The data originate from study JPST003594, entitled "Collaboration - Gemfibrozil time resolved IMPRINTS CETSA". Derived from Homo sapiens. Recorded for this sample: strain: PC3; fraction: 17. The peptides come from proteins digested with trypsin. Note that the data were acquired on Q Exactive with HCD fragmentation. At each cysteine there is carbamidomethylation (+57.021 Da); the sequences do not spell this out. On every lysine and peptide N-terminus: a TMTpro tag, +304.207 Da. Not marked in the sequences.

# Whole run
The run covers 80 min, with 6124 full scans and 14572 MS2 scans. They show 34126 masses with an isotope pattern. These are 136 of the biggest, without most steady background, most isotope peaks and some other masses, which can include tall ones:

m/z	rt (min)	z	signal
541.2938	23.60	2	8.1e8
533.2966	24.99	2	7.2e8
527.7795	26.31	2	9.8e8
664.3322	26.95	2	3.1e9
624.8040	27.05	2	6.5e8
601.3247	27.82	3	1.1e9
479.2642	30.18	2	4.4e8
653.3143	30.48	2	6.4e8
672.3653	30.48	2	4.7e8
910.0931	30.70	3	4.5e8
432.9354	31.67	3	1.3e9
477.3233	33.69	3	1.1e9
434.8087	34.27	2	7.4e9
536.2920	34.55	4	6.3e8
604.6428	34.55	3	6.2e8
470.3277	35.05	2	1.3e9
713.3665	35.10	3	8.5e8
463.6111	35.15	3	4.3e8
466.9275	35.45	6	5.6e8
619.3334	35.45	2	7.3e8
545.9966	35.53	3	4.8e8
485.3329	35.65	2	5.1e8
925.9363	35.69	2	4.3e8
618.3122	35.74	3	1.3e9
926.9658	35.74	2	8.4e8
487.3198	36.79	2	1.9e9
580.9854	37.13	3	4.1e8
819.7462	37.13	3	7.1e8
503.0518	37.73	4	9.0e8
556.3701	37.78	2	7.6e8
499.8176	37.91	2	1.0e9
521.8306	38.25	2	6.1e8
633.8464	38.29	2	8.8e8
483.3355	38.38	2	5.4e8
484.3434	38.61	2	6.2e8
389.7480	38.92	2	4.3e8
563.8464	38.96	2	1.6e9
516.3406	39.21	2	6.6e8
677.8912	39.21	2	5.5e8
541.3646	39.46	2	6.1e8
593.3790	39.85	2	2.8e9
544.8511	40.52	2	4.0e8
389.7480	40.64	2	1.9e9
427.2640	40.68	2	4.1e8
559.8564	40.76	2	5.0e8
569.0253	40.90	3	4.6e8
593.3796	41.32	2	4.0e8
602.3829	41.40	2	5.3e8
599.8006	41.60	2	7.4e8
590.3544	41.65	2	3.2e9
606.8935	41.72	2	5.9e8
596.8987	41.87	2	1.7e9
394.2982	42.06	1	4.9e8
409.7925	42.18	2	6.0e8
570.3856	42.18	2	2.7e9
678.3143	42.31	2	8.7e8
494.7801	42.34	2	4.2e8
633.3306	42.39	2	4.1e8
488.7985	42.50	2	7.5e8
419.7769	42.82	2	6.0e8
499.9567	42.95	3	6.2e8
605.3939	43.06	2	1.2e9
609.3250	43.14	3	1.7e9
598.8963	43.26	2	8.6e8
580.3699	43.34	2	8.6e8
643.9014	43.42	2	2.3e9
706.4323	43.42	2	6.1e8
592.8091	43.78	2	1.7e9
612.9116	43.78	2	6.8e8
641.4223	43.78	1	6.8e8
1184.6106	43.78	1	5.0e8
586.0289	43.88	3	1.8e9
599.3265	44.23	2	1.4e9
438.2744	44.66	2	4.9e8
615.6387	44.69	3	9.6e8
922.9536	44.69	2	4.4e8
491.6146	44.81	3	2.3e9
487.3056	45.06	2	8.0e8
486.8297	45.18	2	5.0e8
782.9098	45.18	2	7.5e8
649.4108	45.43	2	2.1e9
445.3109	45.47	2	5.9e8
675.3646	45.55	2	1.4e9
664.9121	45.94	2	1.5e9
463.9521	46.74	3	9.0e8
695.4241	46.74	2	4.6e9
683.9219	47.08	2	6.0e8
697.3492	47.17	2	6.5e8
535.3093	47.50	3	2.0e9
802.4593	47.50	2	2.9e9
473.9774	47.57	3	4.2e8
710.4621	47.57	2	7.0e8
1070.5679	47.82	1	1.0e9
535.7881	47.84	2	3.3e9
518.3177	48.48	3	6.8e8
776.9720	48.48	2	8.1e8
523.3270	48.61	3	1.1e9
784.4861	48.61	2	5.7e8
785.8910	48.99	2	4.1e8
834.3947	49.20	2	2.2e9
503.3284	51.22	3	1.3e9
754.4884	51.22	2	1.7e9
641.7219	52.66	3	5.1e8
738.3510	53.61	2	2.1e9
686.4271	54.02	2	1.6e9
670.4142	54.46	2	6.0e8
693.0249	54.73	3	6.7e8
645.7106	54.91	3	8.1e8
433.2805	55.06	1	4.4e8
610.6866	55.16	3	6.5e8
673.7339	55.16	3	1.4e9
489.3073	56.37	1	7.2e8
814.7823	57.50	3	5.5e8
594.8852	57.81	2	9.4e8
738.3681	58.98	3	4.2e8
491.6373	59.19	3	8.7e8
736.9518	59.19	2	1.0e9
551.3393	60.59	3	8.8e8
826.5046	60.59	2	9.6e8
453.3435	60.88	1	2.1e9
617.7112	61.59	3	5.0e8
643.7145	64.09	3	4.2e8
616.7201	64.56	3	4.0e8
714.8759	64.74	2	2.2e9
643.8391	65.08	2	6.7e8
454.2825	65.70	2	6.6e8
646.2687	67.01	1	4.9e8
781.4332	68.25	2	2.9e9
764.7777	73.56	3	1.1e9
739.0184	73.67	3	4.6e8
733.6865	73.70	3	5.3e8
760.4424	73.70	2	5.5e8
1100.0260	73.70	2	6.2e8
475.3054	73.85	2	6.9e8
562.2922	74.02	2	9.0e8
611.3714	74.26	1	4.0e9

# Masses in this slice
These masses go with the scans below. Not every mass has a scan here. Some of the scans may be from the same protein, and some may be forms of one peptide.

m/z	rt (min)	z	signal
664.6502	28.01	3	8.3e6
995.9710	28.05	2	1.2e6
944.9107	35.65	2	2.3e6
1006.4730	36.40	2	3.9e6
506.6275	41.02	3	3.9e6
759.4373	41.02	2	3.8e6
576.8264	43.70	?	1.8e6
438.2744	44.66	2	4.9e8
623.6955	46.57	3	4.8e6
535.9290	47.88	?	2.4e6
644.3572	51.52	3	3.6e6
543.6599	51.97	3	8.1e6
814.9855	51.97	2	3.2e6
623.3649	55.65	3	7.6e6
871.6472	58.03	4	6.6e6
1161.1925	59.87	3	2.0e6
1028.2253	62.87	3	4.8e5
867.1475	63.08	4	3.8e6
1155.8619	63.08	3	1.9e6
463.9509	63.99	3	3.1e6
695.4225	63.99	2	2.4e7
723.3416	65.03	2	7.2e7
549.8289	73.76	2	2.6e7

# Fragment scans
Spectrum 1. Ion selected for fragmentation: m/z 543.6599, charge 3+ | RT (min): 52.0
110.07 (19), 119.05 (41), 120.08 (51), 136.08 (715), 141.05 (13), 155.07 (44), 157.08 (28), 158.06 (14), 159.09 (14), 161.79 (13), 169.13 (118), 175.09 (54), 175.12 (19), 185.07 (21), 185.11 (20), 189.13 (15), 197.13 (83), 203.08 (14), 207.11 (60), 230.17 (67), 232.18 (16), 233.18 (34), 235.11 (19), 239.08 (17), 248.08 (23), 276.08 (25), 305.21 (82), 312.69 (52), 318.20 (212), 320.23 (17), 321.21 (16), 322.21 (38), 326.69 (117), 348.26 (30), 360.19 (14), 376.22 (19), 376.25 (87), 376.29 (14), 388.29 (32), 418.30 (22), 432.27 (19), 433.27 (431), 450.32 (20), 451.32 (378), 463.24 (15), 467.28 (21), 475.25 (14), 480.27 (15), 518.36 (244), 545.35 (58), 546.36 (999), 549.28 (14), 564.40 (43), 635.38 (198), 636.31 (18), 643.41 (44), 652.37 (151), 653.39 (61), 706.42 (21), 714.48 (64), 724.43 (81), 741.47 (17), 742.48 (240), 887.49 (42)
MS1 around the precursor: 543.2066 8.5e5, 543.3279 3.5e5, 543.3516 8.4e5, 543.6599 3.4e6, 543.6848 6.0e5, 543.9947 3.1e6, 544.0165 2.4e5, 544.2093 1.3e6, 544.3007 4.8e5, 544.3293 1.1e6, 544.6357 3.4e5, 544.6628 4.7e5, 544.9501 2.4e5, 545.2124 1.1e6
Peptide candidates: {"AGIPVYAW(+15.99)K": "fairly confident, 90%"}
What each peak is: 546.36 -> b3; 136.08 -> imm(Y); 433.27 -> b2; 451.32 -> y1; 518.36 -> a3; 742.48 -> b5; 635.38 -> y2-H2O; 169.13 -> internal-PV-CO; 376.25 -> b1; 197.13 -> internal-PV; 305.21 -> intact tag; 724.43 -> y3; 714.48 -> a5; 653.39 -> y2; 207.11 -> internal-YA-CO; 643.41 -> b4; 887.49 -> y4; 348.26 -> a1; 706.42 -> y3-H2O; 235.11 -> internal-YA; 360.19 -> internal-PVY; 159.09 -> imm(W)

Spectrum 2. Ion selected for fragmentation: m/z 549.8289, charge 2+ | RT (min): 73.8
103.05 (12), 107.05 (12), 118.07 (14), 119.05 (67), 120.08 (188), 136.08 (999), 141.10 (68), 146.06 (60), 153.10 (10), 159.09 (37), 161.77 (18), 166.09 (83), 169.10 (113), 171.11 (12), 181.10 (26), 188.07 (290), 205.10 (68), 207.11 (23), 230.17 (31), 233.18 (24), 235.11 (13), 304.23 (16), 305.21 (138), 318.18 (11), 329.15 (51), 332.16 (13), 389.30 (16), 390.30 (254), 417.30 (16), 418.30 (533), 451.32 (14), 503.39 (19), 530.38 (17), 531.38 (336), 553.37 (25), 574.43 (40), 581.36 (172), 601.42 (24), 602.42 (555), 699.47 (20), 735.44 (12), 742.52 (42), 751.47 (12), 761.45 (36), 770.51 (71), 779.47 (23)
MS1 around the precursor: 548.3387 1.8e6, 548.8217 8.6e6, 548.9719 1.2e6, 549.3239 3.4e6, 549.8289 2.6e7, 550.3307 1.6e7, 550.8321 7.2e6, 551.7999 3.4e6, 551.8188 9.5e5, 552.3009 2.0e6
Peptide candidates: {"ILAPAYF": "fairly confident, 95%"}
What each peak is: 136.08 -> imm(Y); 602.42 -> b3; 418.30 -> b1; 531.38 -> b2; 390.30 -> a1; 120.08 -> imm(F); 305.21 -> intact tag; 169.10 -> internal-AP; 166.09 -> y1; 770.51 -> b5; 141.10 -> internal-AP-CO; 329.15 -> y2; 742.52 -> a5; 574.43 -> a3; 207.11 -> internal-AY-CO; 699.47 -> b4; 503.39 -> a2; 235.11 -> internal-AY; 332.16 -> internal-PAY

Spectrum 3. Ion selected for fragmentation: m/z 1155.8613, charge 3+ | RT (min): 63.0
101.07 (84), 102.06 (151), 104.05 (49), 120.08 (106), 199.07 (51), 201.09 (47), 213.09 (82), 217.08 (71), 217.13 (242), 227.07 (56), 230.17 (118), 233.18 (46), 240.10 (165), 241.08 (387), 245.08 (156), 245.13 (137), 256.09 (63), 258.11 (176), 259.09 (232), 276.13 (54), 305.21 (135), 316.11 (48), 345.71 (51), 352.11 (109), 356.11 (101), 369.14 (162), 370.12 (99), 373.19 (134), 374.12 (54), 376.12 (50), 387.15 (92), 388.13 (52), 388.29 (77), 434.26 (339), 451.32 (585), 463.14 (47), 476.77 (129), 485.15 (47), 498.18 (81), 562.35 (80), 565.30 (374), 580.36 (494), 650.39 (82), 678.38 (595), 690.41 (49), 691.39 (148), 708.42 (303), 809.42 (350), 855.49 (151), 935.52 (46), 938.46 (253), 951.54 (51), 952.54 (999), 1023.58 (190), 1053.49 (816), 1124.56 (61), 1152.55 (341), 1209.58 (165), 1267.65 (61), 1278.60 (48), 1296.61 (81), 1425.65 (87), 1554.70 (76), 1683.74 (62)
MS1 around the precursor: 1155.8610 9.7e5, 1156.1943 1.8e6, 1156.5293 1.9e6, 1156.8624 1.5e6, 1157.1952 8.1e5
Peptide candidates: {"EMLMEDVGSEEEQEEEDEAPFQEK": "confident, 99%"}
What each peak is: 952.54 -> y5; 1053.49 -> b6; 678.38 -> b3; 451.32 -> y1; 580.36 -> y2; 241.08 -> internal-EE-H2O; 565.30 -> b2; 809.42 -> b4; 1152.55 -> b7; 434.26 -> b1; 708.42 -> y3; 938.46 -> b5; 217.13 -> internal-PF-CO; 259.09 -> internal-EE; 1023.58 -> y6; 258.11 -> internal-EQ; 240.10 -> internal-EQ-H2O; 1209.58 -> b8; 369.14 -> internal-EEQ-H2O; 245.08 -> internal-ED; 855.49 -> y4; 102.06 -> imm(E); 691.39 -> y3-NH3; 245.13 -> internal-PF; 305.21 -> intact tag; 373.19 -> internal-PFQ; 476.77 -> y5++; 120.08 -> imm(F); 356.11 -> internal-EED-H2O; 370.12 -> internal-EEE-H2O; 387.15 -> internal-EEQ; 1425.65 -> b10; 101.07 -> imm(Q); 650.39 -> a3; 1296.61 -> b9; 562.35 -> y2-H2O; 1554.70 -> b11; 217.08 -> internal-SE; 1683.74 -> b12; 1124.56 -> a7; 1267.65 -> y8; 227.07 -> internal-ED-H2O; 276.13 -> internal-FQ; 374.12 -> internal-EED; 388.13 -> internal-EEE; 199.07 -> internal-SE-H2O; 345.71 -> y3-H2O++; 376.12 -> internal-MED; 690.41 -> y3-H2O; 104.05 -> imm(M); 1278.60 -> b9-H2O; 316.11 -> internal-DEA; 201.09 -> internal-EA; 935.52 -> y5-NH3

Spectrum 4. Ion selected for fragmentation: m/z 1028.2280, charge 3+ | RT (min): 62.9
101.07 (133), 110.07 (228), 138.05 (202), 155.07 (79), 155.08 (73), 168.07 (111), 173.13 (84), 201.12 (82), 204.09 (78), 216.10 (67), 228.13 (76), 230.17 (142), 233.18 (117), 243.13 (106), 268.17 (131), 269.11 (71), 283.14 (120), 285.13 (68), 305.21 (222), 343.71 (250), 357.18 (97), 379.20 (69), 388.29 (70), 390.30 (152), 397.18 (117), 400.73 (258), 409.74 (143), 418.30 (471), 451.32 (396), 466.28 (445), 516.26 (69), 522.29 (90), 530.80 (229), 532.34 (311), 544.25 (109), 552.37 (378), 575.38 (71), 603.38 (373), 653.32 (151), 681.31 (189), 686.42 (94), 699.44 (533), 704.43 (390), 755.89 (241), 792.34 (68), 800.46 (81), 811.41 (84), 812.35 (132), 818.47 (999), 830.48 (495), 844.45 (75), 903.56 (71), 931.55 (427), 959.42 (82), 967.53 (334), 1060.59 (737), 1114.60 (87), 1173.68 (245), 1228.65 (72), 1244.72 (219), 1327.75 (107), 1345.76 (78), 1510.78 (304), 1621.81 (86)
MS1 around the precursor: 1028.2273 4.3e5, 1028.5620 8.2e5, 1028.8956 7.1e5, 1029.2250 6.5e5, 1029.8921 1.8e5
Peptide candidates: {"LNATNIELATVQPGQNFHMFTK": "confident, 99%"}
What each peak is: 818.47 -> b5; 1060.59 -> b7; 699.44 -> y3; 830.48 -> y4; 418.30 -> b1; 931.55 -> b6; 451.32 -> y1; 704.43 -> b4; 552.37 -> y2; 603.38 -> b3; 967.53 -> y5; 532.34 -> b2; 1510.78 -> y10; 1173.68 -> b8; 755.89 -> y10++; 110.07 -> imm(H); 305.21 -> intact tag; 1244.72 -> b9; 681.31 -> internal-PGQNFH; 390.30 -> a1; 101.07 -> imm(Q); 283.14 -> internal-QPG; 397.18 -> internal-PGQN; 544.25 -> internal-PGQNF; 1327.75 -> b10-H2O; 243.13 -> internal-IE; 357.18 -> internal-NIE; 686.42 -> b4-H2O; 1114.60 -> y6; 1621.81 -> y11-NH3; 173.13 -> internal-TV-CO; 811.41 -> y11-NH3++; 201.12 -> internal-TV; 800.46 -> b5-H2O; 1345.76 -> b10; 228.13 -> internal-NI; 155.08 -> internal-PG; 1228.65 -> y7; 269.11 -> internal-HM; 575.38 -> a3; 903.56 -> a6; 285.13 -> internal-FH; 216.10 -> internal-TN

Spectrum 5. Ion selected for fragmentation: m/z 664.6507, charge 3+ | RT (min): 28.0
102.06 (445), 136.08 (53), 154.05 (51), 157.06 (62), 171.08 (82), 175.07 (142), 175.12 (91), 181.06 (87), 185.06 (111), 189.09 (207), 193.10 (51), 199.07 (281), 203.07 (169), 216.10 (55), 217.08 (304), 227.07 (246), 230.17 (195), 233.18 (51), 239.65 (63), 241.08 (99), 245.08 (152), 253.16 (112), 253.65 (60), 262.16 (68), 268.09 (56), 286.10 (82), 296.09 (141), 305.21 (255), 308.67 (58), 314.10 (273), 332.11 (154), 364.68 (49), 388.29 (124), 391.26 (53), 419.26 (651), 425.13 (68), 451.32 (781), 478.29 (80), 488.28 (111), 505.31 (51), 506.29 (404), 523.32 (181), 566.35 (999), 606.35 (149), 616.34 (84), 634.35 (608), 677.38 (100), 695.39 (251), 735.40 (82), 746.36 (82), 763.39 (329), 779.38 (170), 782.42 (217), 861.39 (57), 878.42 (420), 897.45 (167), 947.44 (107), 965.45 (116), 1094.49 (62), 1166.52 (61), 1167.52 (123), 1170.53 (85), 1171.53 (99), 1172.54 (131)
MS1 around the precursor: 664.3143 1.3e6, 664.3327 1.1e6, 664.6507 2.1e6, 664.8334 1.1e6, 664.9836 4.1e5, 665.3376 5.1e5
Peptide candidates: {"NSQEDSEDSEDK with an M+1 precursor": "confident, 99%"}
What each peak is: 566.35 -> y2; 451.32 -> y1; 419.26 -> b1; 634.35 -> b3; 102.06 -> imm(E); 878.42 -> b5; 506.29 -> b2; 763.39 -> b4; 217.08 -> internal-SE; 199.07 -> internal-SE-H2O; 314.10 -> internal-EDS-H2O; 305.21 -> intact tag; 695.39 -> y3; 227.07 -> internal-ED-H2O; 782.42 -> y4; 189.09 -> internal-SE-CO; 203.07 -> internal-DS; 897.45 -> y5; 332.11 -> internal-EDS; 245.08 -> internal-ED; 606.35 -> a3; 175.07 -> internal-DS-CO; 965.45 -> b6; 488.28 -> b2-H2O; 185.06 -> internal-DS-H2O; 947.44 -> b6-H2O; 677.38 -> y3-H2O; 616.34 -> b3-H2O; 746.36 -> b4-NH3; 735.40 -> a4; 478.29 -> a2; 1094.49 -> b7; 861.39 -> b5-NH3; 216.10 -> internal-SQ; 391.26 -> a1

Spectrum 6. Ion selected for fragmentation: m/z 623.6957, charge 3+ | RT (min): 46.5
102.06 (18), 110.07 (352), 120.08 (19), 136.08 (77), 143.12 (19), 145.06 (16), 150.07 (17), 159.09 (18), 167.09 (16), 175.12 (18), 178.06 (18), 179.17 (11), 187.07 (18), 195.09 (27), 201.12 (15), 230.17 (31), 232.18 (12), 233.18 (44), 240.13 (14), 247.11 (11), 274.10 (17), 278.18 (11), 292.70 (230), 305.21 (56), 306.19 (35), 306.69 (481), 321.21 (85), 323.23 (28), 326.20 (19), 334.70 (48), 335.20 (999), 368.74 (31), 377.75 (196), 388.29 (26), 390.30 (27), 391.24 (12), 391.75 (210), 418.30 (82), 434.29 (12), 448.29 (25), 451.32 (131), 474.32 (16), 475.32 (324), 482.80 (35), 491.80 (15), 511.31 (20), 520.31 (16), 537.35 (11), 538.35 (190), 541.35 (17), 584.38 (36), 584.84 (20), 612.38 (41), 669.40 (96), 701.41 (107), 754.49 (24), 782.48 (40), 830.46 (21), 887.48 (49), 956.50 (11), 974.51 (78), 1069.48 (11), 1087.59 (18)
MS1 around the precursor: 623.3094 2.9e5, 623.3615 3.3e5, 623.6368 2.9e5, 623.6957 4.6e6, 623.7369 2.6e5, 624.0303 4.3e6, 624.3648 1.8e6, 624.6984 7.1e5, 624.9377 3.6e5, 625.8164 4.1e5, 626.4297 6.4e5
Peptide candidates: {"LGHGLLSGEYSK": "confident, 99%"}
What each peak is: 335.20 -> b4++; 306.69 -> b3++; 110.07 -> imm(H); 475.32 -> b2; 391.75 -> b5++; 538.35 -> y2; 451.32 -> y1; 701.41 -> y3; 669.40 -> b4; 418.30 -> b1; 974.51 -> y6; 136.08 -> imm(Y); 305.21 -> intact tag; 887.48 -> y5; 612.38 -> b3; 782.48 -> b5; 584.38 -> a3; 482.80 -> b7-H2O++; 195.09 -> internal-GH; 390.30 -> a1; 448.29 -> b6++; 754.49 -> a5; 830.46 -> y4; 511.31 -> b8-H2O++; 584.84 -> b9++; 326.20 -> b4-H2O++; 187.07 -> internal-GE; 102.06 -> imm(E); 1087.59 -> y7; 274.10 -> internal-SGE; 520.31 -> b8++; 167.09 -> internal-GH-CO; 145.06 -> internal-SG; 201.12 -> internal-LS; 491.80 -> b7++; 434.29 -> y1-NH3; 956.50 -> y6-H2O

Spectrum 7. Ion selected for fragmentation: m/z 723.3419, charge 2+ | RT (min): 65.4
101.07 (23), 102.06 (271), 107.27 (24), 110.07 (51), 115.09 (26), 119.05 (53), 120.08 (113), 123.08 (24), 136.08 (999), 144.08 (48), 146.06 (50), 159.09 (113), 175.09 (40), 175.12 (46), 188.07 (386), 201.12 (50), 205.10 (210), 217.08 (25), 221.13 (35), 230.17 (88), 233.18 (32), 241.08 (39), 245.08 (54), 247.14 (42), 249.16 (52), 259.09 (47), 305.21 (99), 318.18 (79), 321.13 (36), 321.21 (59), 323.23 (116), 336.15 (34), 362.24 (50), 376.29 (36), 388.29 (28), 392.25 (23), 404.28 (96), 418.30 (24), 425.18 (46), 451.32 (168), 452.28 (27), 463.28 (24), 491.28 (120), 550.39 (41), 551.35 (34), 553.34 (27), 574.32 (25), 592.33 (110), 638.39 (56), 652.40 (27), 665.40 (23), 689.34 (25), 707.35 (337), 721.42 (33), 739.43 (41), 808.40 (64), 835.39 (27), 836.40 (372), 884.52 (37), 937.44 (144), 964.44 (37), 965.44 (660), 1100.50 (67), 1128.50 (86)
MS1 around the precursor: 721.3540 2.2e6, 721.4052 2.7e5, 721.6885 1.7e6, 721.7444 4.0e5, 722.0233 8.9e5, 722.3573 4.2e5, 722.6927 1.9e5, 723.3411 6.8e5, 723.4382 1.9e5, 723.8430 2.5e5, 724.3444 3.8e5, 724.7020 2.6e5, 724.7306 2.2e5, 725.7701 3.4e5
Peptide candidates: {"GETDEEYLW": "confident, 99%"}
What each peak is: 136.08 -> imm(Y); 965.44 -> b6; 836.40 -> b5; 707.35 -> b4; 102.06 -> imm(E); 205.10 -> y1; 937.44 -> a6; 491.28 -> b2; 159.09 -> imm(W); 592.33 -> b3; 305.21 -> intact tag; 1128.50 -> b7; 318.18 -> y2; 1100.50 -> a7; 808.40 -> a5; 245.08 -> internal-DE; 362.24 -> b1; 259.09 -> internal-EE; 241.08 -> internal-EE-H2O; 217.08 -> internal-TD; 574.32 -> b3-H2O; 689.34 -> b4-H2O; 463.28 -> a2

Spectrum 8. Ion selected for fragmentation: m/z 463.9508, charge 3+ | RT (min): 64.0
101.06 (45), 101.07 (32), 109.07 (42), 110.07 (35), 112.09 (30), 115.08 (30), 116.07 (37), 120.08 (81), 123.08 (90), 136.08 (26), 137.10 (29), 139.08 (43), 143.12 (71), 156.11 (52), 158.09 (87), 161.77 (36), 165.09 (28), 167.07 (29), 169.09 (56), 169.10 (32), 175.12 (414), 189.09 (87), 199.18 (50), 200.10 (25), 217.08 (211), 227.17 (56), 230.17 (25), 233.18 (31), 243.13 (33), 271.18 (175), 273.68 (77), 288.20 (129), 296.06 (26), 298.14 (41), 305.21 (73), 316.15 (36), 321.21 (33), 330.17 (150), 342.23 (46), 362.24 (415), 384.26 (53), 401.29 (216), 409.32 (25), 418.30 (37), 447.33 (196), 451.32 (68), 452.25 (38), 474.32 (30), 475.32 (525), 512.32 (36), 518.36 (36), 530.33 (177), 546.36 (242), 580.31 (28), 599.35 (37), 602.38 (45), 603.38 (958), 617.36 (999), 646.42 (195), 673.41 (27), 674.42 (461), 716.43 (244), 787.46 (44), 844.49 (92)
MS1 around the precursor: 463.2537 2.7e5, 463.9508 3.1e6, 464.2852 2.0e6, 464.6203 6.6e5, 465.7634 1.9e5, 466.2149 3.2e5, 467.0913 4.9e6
Peptide candidates: {"GLAGAVSELLR": "confident, 99%"}
What each peak is: 617.36 -> y5; 603.38 -> b4; 475.32 -> b2; 674.42 -> b5; 362.24 -> b1; 175.12 -> y1; 716.43 -> y6; 546.36 -> b3; 401.29 -> y3; 217.08 -> internal-SE; 447.33 -> a2; 646.42 -> a5; 530.33 -> y4; 271.18 -> y2-NH3; 330.17 -> internal-SEL; 288.20 -> y2; 844.49 -> y8; 189.09 -> internal-SE-CO; 158.09 -> y1-NH3; 305.21 -> intact tag; 227.17 -> internal-LL; 384.26 -> y3-NH3; 199.18 -> internal-LL-CO; 787.46 -> y7; 298.14 -> internal-VSE-H2O; 599.35 -> y5-H2O; 518.36 -> a3; 316.15 -> internal-VSE; 512.32 -> y4-H2O; 243.13 -> internal-EL; 112.09 -> imm(R-NH3); 200.10 -> internal-AGA

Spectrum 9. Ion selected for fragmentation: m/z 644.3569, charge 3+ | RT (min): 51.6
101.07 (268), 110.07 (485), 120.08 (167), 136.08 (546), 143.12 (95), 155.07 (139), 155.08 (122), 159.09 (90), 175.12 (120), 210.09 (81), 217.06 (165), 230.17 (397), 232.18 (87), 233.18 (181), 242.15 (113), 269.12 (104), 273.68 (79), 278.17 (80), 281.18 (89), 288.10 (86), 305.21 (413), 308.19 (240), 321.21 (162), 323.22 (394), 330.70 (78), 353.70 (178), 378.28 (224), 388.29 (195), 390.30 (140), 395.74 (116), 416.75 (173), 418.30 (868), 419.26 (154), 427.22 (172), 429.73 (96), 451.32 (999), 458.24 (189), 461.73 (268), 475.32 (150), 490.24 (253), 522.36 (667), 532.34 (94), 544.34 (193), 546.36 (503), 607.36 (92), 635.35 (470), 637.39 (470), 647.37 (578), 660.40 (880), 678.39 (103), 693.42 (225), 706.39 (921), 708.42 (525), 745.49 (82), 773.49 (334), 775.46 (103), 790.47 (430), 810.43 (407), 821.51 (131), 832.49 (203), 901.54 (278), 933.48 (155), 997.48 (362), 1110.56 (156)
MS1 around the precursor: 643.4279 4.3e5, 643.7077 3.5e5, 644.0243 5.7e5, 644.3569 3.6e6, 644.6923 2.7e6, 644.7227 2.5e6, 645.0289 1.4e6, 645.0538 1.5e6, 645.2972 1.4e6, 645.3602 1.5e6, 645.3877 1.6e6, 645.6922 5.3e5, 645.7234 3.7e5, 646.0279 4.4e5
Peptide candidates: {"IGCAM(+15.99)SGLIADAK": "confident, 99%"}
What each peak is: 451.32 -> y1; 706.39 -> b4; 418.30 -> b1; 522.36 -> y2; 708.42 -> y4; 635.35 -> b3; 637.39 -> y3; 305.21 -> intact tag; 997.48 -> b7; 1110.56 -> b8; 933.48 -> b7-CH4SO; 475.32 -> b2; 390.30 -> a1; 821.51 -> y5; 678.39 -> a4; 607.36 -> a3

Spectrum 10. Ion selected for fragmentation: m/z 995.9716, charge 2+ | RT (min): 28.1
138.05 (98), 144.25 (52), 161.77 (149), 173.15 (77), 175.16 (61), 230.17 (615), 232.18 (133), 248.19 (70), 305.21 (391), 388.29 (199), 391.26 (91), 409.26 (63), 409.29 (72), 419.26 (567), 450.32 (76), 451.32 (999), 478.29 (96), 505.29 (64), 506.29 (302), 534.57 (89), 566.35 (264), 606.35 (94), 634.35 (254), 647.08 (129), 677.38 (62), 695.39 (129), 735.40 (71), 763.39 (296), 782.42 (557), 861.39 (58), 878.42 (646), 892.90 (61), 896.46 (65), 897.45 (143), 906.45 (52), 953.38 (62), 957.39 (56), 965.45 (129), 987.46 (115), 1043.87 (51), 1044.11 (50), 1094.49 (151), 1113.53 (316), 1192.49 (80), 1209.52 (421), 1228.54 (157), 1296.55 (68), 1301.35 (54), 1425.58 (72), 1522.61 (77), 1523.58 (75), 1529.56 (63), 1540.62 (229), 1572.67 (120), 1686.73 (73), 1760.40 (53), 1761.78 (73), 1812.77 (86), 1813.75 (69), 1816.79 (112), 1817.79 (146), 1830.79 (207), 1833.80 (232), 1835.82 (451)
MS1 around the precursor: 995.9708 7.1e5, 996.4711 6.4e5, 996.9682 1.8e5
Peptide candidates: {"NSQEDSEDSEDK": "confident, 99%"}
What each peak is: 451.32 -> y1; 878.42 -> b5; 419.26 -> b1; 782.42 -> y4; 1209.52 -> b8; 305.21 -> intact tag; 1113.53 -> y7; 506.29 -> b2; 763.39 -> b4; 566.35 -> y2; 634.35 -> b3; 1540.62 -> b11; 1228.54 -> y8; 1094.49 -> b7; 897.45 -> y5; 695.39 -> y3; 965.45 -> b6; 1572.67 -> y11; 987.46 -> parent-NH3++; 478.29 -> a2; 606.35 -> a3; 391.26 -> a1; 1192.49 -> b8-NH3; 1522.61 -> b11-H2O; 1523.58 -> b11-NH3; 735.40 -> a4; 1296.55 -> b9; 677.38 -> y3-H2O; 861.39 -> b5-NH3

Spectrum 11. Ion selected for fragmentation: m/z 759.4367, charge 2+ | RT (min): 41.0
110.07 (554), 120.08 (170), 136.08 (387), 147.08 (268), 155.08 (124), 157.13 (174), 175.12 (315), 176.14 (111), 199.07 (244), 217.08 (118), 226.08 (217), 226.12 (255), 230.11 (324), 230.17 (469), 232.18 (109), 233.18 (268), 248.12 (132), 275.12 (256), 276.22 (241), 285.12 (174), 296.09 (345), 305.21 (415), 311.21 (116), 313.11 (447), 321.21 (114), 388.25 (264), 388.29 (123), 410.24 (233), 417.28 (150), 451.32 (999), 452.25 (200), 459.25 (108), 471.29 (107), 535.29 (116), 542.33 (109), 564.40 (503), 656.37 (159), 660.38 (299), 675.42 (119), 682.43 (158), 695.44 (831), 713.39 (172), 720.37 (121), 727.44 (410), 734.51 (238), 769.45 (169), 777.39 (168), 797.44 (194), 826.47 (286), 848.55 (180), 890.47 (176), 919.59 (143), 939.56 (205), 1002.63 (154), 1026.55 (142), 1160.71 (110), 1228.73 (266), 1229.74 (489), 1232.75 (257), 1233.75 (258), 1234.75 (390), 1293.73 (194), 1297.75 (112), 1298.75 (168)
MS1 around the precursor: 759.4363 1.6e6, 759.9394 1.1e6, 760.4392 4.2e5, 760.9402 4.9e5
Peptide candidates: {"M(+15.99)M(+15.99)ANGILK": "fairly confident, 90%"}
What each peak is: 451.32 -> y1; 564.40 -> y2; 305.21 -> intact tag; 727.44 -> parent-CH4SO++; 734.51 -> y4; 452.25 -> b1; 848.55 -> y5; 890.47 -> b6-CH4SO; 777.39 -> b5-CH4SO; 1002.63 -> y7-CH4SO; 919.59 -> y6; 720.37 -> b4-CH4SO; 535.29 -> b2-CH4SO

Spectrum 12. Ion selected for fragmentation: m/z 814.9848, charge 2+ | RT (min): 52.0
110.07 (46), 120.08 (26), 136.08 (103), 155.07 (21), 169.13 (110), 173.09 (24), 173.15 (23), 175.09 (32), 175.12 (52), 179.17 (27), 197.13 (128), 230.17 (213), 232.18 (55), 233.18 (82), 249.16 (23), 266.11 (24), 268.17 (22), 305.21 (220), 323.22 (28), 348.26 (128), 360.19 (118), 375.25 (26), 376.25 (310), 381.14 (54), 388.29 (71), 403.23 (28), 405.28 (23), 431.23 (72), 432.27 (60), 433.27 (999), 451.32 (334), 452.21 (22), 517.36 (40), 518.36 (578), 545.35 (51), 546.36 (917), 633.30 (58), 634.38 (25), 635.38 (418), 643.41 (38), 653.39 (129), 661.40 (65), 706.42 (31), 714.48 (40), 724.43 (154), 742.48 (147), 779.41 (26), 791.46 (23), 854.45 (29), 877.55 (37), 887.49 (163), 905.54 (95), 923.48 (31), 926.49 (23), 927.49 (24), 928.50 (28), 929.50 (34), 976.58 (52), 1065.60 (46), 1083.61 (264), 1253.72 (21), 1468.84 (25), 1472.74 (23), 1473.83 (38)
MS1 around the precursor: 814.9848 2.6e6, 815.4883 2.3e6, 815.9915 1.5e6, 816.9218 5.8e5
Same neutral mass as scan 1, at another charge and at about the same time. Recurring here: scan 1's b2, b3, b4, b5, y1, y2, y3 and y4.
Peptide candidates: {"AGIPVYAW(+15.99)K": "fairly confident, 90%"}
What each peak is: 433.27 -> b2; 546.36 -> b3; 518.36 -> a3; 635.38 -> y2-H2O; 451.32 -> y1; 376.25 -> b1; 1083.61 -> y6; 305.21 -> intact tag; 887.49 -> y4; 724.43 -> y3; 742.48 -> b5; 653.39 -> y2; 348.26 -> a1; 197.13 -> internal-PV; 360.19 -> internal-PVY; 169.13 -> internal-PV-CO; 136.08 -> imm(Y); 905.54 -> b6; 431.23 -> internal-PVYA; 633.30 -> internal-PVYAW(+15.99); 976.58 -> b7; 714.48 -> a5; 643.41 -> b4; 877.55 -> a6; 706.42 -> y3-H2O; 405.28 -> a2; 268.17 -> internal-GIP; 1253.72 -> y8

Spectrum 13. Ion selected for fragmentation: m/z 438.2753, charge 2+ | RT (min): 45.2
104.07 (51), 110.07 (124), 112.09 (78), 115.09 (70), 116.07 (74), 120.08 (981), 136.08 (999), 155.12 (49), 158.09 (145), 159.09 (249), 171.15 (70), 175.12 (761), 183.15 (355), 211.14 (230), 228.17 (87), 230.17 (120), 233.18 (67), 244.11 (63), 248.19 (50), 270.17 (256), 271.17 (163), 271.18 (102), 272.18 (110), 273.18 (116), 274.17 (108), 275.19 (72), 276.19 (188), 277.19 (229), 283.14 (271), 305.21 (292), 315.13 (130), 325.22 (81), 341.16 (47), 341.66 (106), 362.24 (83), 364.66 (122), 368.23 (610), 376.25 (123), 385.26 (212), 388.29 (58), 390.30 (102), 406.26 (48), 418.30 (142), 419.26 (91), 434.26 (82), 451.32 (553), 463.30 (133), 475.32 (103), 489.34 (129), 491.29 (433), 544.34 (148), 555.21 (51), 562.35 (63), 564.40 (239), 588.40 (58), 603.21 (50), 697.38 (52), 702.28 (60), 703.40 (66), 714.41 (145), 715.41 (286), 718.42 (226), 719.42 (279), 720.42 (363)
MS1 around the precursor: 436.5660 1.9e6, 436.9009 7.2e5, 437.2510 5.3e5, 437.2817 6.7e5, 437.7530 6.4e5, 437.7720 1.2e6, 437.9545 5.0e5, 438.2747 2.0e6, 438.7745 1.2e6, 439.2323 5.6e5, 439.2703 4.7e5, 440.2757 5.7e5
Peptide candidates: unknown

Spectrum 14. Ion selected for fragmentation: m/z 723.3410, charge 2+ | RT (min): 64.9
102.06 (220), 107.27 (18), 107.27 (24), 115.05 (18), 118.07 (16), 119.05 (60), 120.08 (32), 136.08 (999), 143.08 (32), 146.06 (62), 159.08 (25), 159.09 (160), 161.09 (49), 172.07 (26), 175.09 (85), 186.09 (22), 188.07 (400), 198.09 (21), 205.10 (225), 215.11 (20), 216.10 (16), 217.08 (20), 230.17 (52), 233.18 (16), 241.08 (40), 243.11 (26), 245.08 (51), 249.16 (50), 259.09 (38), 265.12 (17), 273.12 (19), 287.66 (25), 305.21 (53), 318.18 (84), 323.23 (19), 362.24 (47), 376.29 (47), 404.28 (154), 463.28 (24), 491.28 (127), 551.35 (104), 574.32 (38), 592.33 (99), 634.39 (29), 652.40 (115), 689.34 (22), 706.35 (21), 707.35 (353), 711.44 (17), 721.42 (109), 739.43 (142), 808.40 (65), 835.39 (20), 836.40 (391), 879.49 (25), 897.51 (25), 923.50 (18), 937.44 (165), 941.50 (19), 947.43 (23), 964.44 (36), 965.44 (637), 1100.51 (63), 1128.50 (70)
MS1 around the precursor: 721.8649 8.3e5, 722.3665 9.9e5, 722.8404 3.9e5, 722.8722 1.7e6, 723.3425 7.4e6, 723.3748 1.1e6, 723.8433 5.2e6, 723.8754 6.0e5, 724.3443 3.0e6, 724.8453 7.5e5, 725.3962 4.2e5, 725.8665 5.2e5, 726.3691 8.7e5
Same precursor as scan 7. Shared peaks include that scan's b2, b3, b4, b5, b6, b7, y1 and y2.
Peptide candidates: {"GETDEEYLW": "confident, 99%"}
What each peak is: 136.08 -> imm(Y); 965.44 -> b6; 836.40 -> b5; 707.35 -> b4; 205.10 -> y1; 102.06 -> imm(E); 937.44 -> a6; 159.09 -> imm(W); 491.28 -> b2; 592.33 -> b3; 318.18 -> y2; 1128.50 -> b7; 808.40 -> a5; 1100.51 -> a7; 305.21 -> intact tag; 245.08 -> internal-DE; 362.24 -> b1; 241.08 -> internal-EE-H2O; 259.09 -> internal-EE; 574.32 -> b3-H2O; 463.28 -> a2; 947.43 -> b6-H2O; 689.34 -> b4-H2O; 217.08 -> internal-TD

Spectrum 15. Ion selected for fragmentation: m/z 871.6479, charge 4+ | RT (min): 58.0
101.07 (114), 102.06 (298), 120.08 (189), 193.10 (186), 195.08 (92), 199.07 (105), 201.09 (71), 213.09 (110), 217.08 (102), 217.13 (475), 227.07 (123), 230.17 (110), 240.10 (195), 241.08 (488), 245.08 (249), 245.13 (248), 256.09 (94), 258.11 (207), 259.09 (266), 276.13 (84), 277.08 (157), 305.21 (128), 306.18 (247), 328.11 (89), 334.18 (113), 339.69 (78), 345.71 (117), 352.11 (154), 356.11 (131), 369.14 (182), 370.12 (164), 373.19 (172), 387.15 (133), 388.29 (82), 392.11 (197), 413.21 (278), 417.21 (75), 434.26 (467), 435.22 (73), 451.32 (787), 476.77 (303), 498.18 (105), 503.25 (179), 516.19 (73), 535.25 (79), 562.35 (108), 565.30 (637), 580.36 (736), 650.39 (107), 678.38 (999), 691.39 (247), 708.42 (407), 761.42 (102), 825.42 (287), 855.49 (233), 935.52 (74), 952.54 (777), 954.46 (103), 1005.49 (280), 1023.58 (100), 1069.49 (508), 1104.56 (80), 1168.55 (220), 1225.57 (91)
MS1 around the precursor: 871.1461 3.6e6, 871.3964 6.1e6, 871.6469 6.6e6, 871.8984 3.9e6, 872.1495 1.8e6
Peptide candidates: {"EMLM(+15.99)EDVGSEEEQEEEDEAPFQEK with an M+2 precursor": "confident, 99%"}
What each peak is: 678.38 -> b3; 451.32 -> y1; 952.54 -> y5; 580.36 -> y2; 565.30 -> b2; 1069.49 -> b6; 241.08 -> internal-EE-H2O; 217.13 -> internal-PF-CO; 434.26 -> b1; 708.42 -> y3; 476.77 -> y5++; 102.06 -> imm(E); 825.42 -> b4; 1005.49 -> b6-CH4SO; 259.09 -> internal-EE; 245.08 -> internal-ED; 245.13 -> internal-PF; 691.39 -> y3-NH3; 855.49 -> y4; 1168.55 -> b7; 258.11 -> internal-EQ; 392.11 -> internal-M(+15.99)ED; 240.10 -> internal-EQ-H2O; 120.08 -> imm(F); 369.14 -> internal-EEQ-H2O; 373.19 -> internal-PFQ; 277.08 -> internal-M(+15.99)E; 387.15 -> internal-EEQ; 305.21 -> intact tag; 227.07 -> internal-ED-H2O; 345.71 -> y3-H2O++; 101.07 -> imm(Q); 562.35 -> y2-H2O; 650.39 -> a3; 199.07 -> internal-SE-H2O; 954.46 -> b5; 217.08 -> internal-SE; 761.42 -> b4-CH4SO; 1023.58 -> y6; 1225.57 -> b8; 276.13 -> internal-FQ; 1104.56 -> b7-CH4SO; 935.52 -> y5-NH3; 516.19 -> internal-EEEQ; 201.09 -> internal-EA

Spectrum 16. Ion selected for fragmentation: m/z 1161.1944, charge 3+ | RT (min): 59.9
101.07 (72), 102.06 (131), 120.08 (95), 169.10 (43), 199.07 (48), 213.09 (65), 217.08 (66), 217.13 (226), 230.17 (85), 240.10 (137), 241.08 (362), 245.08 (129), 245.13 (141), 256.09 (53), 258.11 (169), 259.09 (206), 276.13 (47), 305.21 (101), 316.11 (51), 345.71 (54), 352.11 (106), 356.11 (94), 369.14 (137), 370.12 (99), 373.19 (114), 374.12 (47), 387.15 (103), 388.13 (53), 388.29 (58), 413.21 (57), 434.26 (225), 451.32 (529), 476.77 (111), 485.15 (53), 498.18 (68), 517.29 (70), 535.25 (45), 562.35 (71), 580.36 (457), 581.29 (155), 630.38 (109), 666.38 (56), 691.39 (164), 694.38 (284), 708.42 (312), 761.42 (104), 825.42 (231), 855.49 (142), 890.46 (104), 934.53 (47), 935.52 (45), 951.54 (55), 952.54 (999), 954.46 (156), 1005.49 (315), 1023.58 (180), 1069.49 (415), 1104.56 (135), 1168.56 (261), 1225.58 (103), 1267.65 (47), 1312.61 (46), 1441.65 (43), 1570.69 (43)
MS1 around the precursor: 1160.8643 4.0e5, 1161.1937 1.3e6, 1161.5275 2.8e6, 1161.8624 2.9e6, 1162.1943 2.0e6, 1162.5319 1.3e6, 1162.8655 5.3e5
Against scan 3, the neutral mass is about 16.00 Da heavier. Recurring here: scan 3's y1, y2, y3, y4, y5, y5++, y6 and y8. Shifted by that mass: scan 3's b2 to 581.29, b3 to 694.38, b4 to 825.42, b5 to 954.46, b6 to 1069.49.
Peptide candidates: {"EM(+15.99)LMEDVGSEEEQEEEDEAPFQEK": "confident, 99%"}
What each peak is: 952.54 -> y5; 451.32 -> y1; 580.36 -> y2; 1069.49 -> b6; 241.08 -> internal-EE-H2O; 1005.49 -> b6-CH4SO; 708.42 -> y3; 694.38 -> b3; 1168.56 -> b7; 825.42 -> b4; 217.13 -> internal-PF-CO; 434.26 -> b1; 259.09 -> internal-EE; 1023.58 -> y6; 258.11 -> internal-EQ; 691.39 -> y3-NH3; 954.46 -> b5; 581.29 -> b2; 855.49 -> y4; 245.13 -> internal-PF; 240.10 -> internal-EQ-H2O; 369.14 -> internal-EEQ-H2O; 1104.56 -> b7-CH4SO; 102.06 -> imm(E); 245.08 -> internal-ED; 373.19 -> internal-PFQ; 476.77 -> y5++; 630.38 -> b3-CH4SO; 761.42 -> b4-CH4SO; 890.46 -> b5-CH4SO; 387.15 -> internal-EEQ; 1225.58 -> b8; 305.21 -> intact tag; 370.12 -> internal-EEE-H2O; 120.08 -> imm(F); 356.11 -> internal-EED-H2O; 101.07 -> imm(Q); 562.35 -> y2-H2O; 517.29 -> b2-CH4SO; 217.08 -> internal-SE; 666.38 -> a3; 345.71 -> y3-H2O++; 388.13 -> internal-EEE; 316.11 -> internal-DEA; 199.07 -> internal-SE-H2O; 934.53 -> y5-H2O; 374.12 -> internal-EED; 276.13 -> internal-FQ; 1267.65 -> y8; 1312.61 -> b9; 935.52 -> y5-NH3; 1441.65 -> b10; 169.10 -> internal-AP; 1570.69 -> b11

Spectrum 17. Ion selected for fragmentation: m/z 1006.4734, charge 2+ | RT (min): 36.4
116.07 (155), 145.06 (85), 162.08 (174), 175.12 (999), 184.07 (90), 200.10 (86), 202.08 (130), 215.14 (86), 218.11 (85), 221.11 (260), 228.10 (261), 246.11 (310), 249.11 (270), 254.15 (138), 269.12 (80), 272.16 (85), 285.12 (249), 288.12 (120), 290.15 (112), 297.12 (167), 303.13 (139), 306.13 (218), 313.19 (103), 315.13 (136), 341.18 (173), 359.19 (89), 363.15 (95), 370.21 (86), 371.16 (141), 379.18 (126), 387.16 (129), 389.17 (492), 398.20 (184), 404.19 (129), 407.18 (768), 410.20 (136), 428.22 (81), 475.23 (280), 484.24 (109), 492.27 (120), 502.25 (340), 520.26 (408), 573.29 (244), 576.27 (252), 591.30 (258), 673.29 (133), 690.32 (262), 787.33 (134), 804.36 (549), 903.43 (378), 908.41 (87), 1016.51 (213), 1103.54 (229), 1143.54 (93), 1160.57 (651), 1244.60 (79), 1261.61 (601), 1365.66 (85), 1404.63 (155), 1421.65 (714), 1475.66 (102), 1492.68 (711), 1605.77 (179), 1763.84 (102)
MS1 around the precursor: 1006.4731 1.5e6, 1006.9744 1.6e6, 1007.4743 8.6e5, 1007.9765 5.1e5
Peptide candidates: unknown

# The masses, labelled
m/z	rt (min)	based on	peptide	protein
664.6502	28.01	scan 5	NSQEDSEDSEDK with an M+1 precursor	NUCKS1
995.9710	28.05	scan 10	NSQEDSEDSEDK	NUCKS1
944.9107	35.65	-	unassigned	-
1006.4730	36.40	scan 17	unassigned	-
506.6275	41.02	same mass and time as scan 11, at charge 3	M(+15.99)M(+15.99)ANGILK	AHCY
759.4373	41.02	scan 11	M(+15.99)M(+15.99)ANGILK	AHCY
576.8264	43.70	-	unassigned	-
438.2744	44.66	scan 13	unassigned	-
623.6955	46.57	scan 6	LGHGLLSGEYSK	USP5
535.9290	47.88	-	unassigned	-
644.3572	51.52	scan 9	IGCAM(+15.99)SGLIADAK	PSMA5
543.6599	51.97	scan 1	AGIPVYAW(+15.99)K	AHCY
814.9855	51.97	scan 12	AGIPVYAW(+15.99)K	AHCY
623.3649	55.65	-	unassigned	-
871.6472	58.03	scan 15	EMLM(+15.99)EDVGSEEEQEEEDEAPFQEK with an M+2 precursor	NUCKS1
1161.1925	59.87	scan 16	EM(+15.99)LMEDVGSEEEQEEEDEAPFQEK	NUCKS1
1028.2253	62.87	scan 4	LNATNIELATVQPGQNFHMFTK	PSMA5
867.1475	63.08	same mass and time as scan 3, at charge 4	EMLMEDVGSEEEQEEEDEAPFQEK	NUCKS1
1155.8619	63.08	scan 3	EMLMEDVGSEEEQEEEDEAPFQEK	NUCKS1
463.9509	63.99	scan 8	GLAGAVSELLR	TLN1
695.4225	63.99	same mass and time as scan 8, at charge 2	GLAGAVSELLR	TLN1
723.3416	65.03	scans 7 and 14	GETDEEYLW	AHCY
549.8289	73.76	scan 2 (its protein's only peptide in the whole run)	ILAPAYF	ASAH1 (or a close relative) (rests on one peptide)

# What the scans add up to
- Scans 1, 7, 11, 12 and 14: 3 peptides of Adenosylhomocysteinase (AHCY, P23526). These scans cover residues 95-112 and 167-174 of its 432 residues.
- Scans 3, 5, 10, 15 and 16: 2 peptides of Nuclear ubiquitous casein and cyclin-dependent kinase substrate 1 (NUCKS1, Q9H1E3). These scans cover residues 53-64 and 105-128 of its 243 residues.
- Scans 4 and 9: 2 peptides of Proteasome subunit alpha type-5 (PSMA5, P28066). These scans cover residues 74-86 and 210-231 of its 241 residues.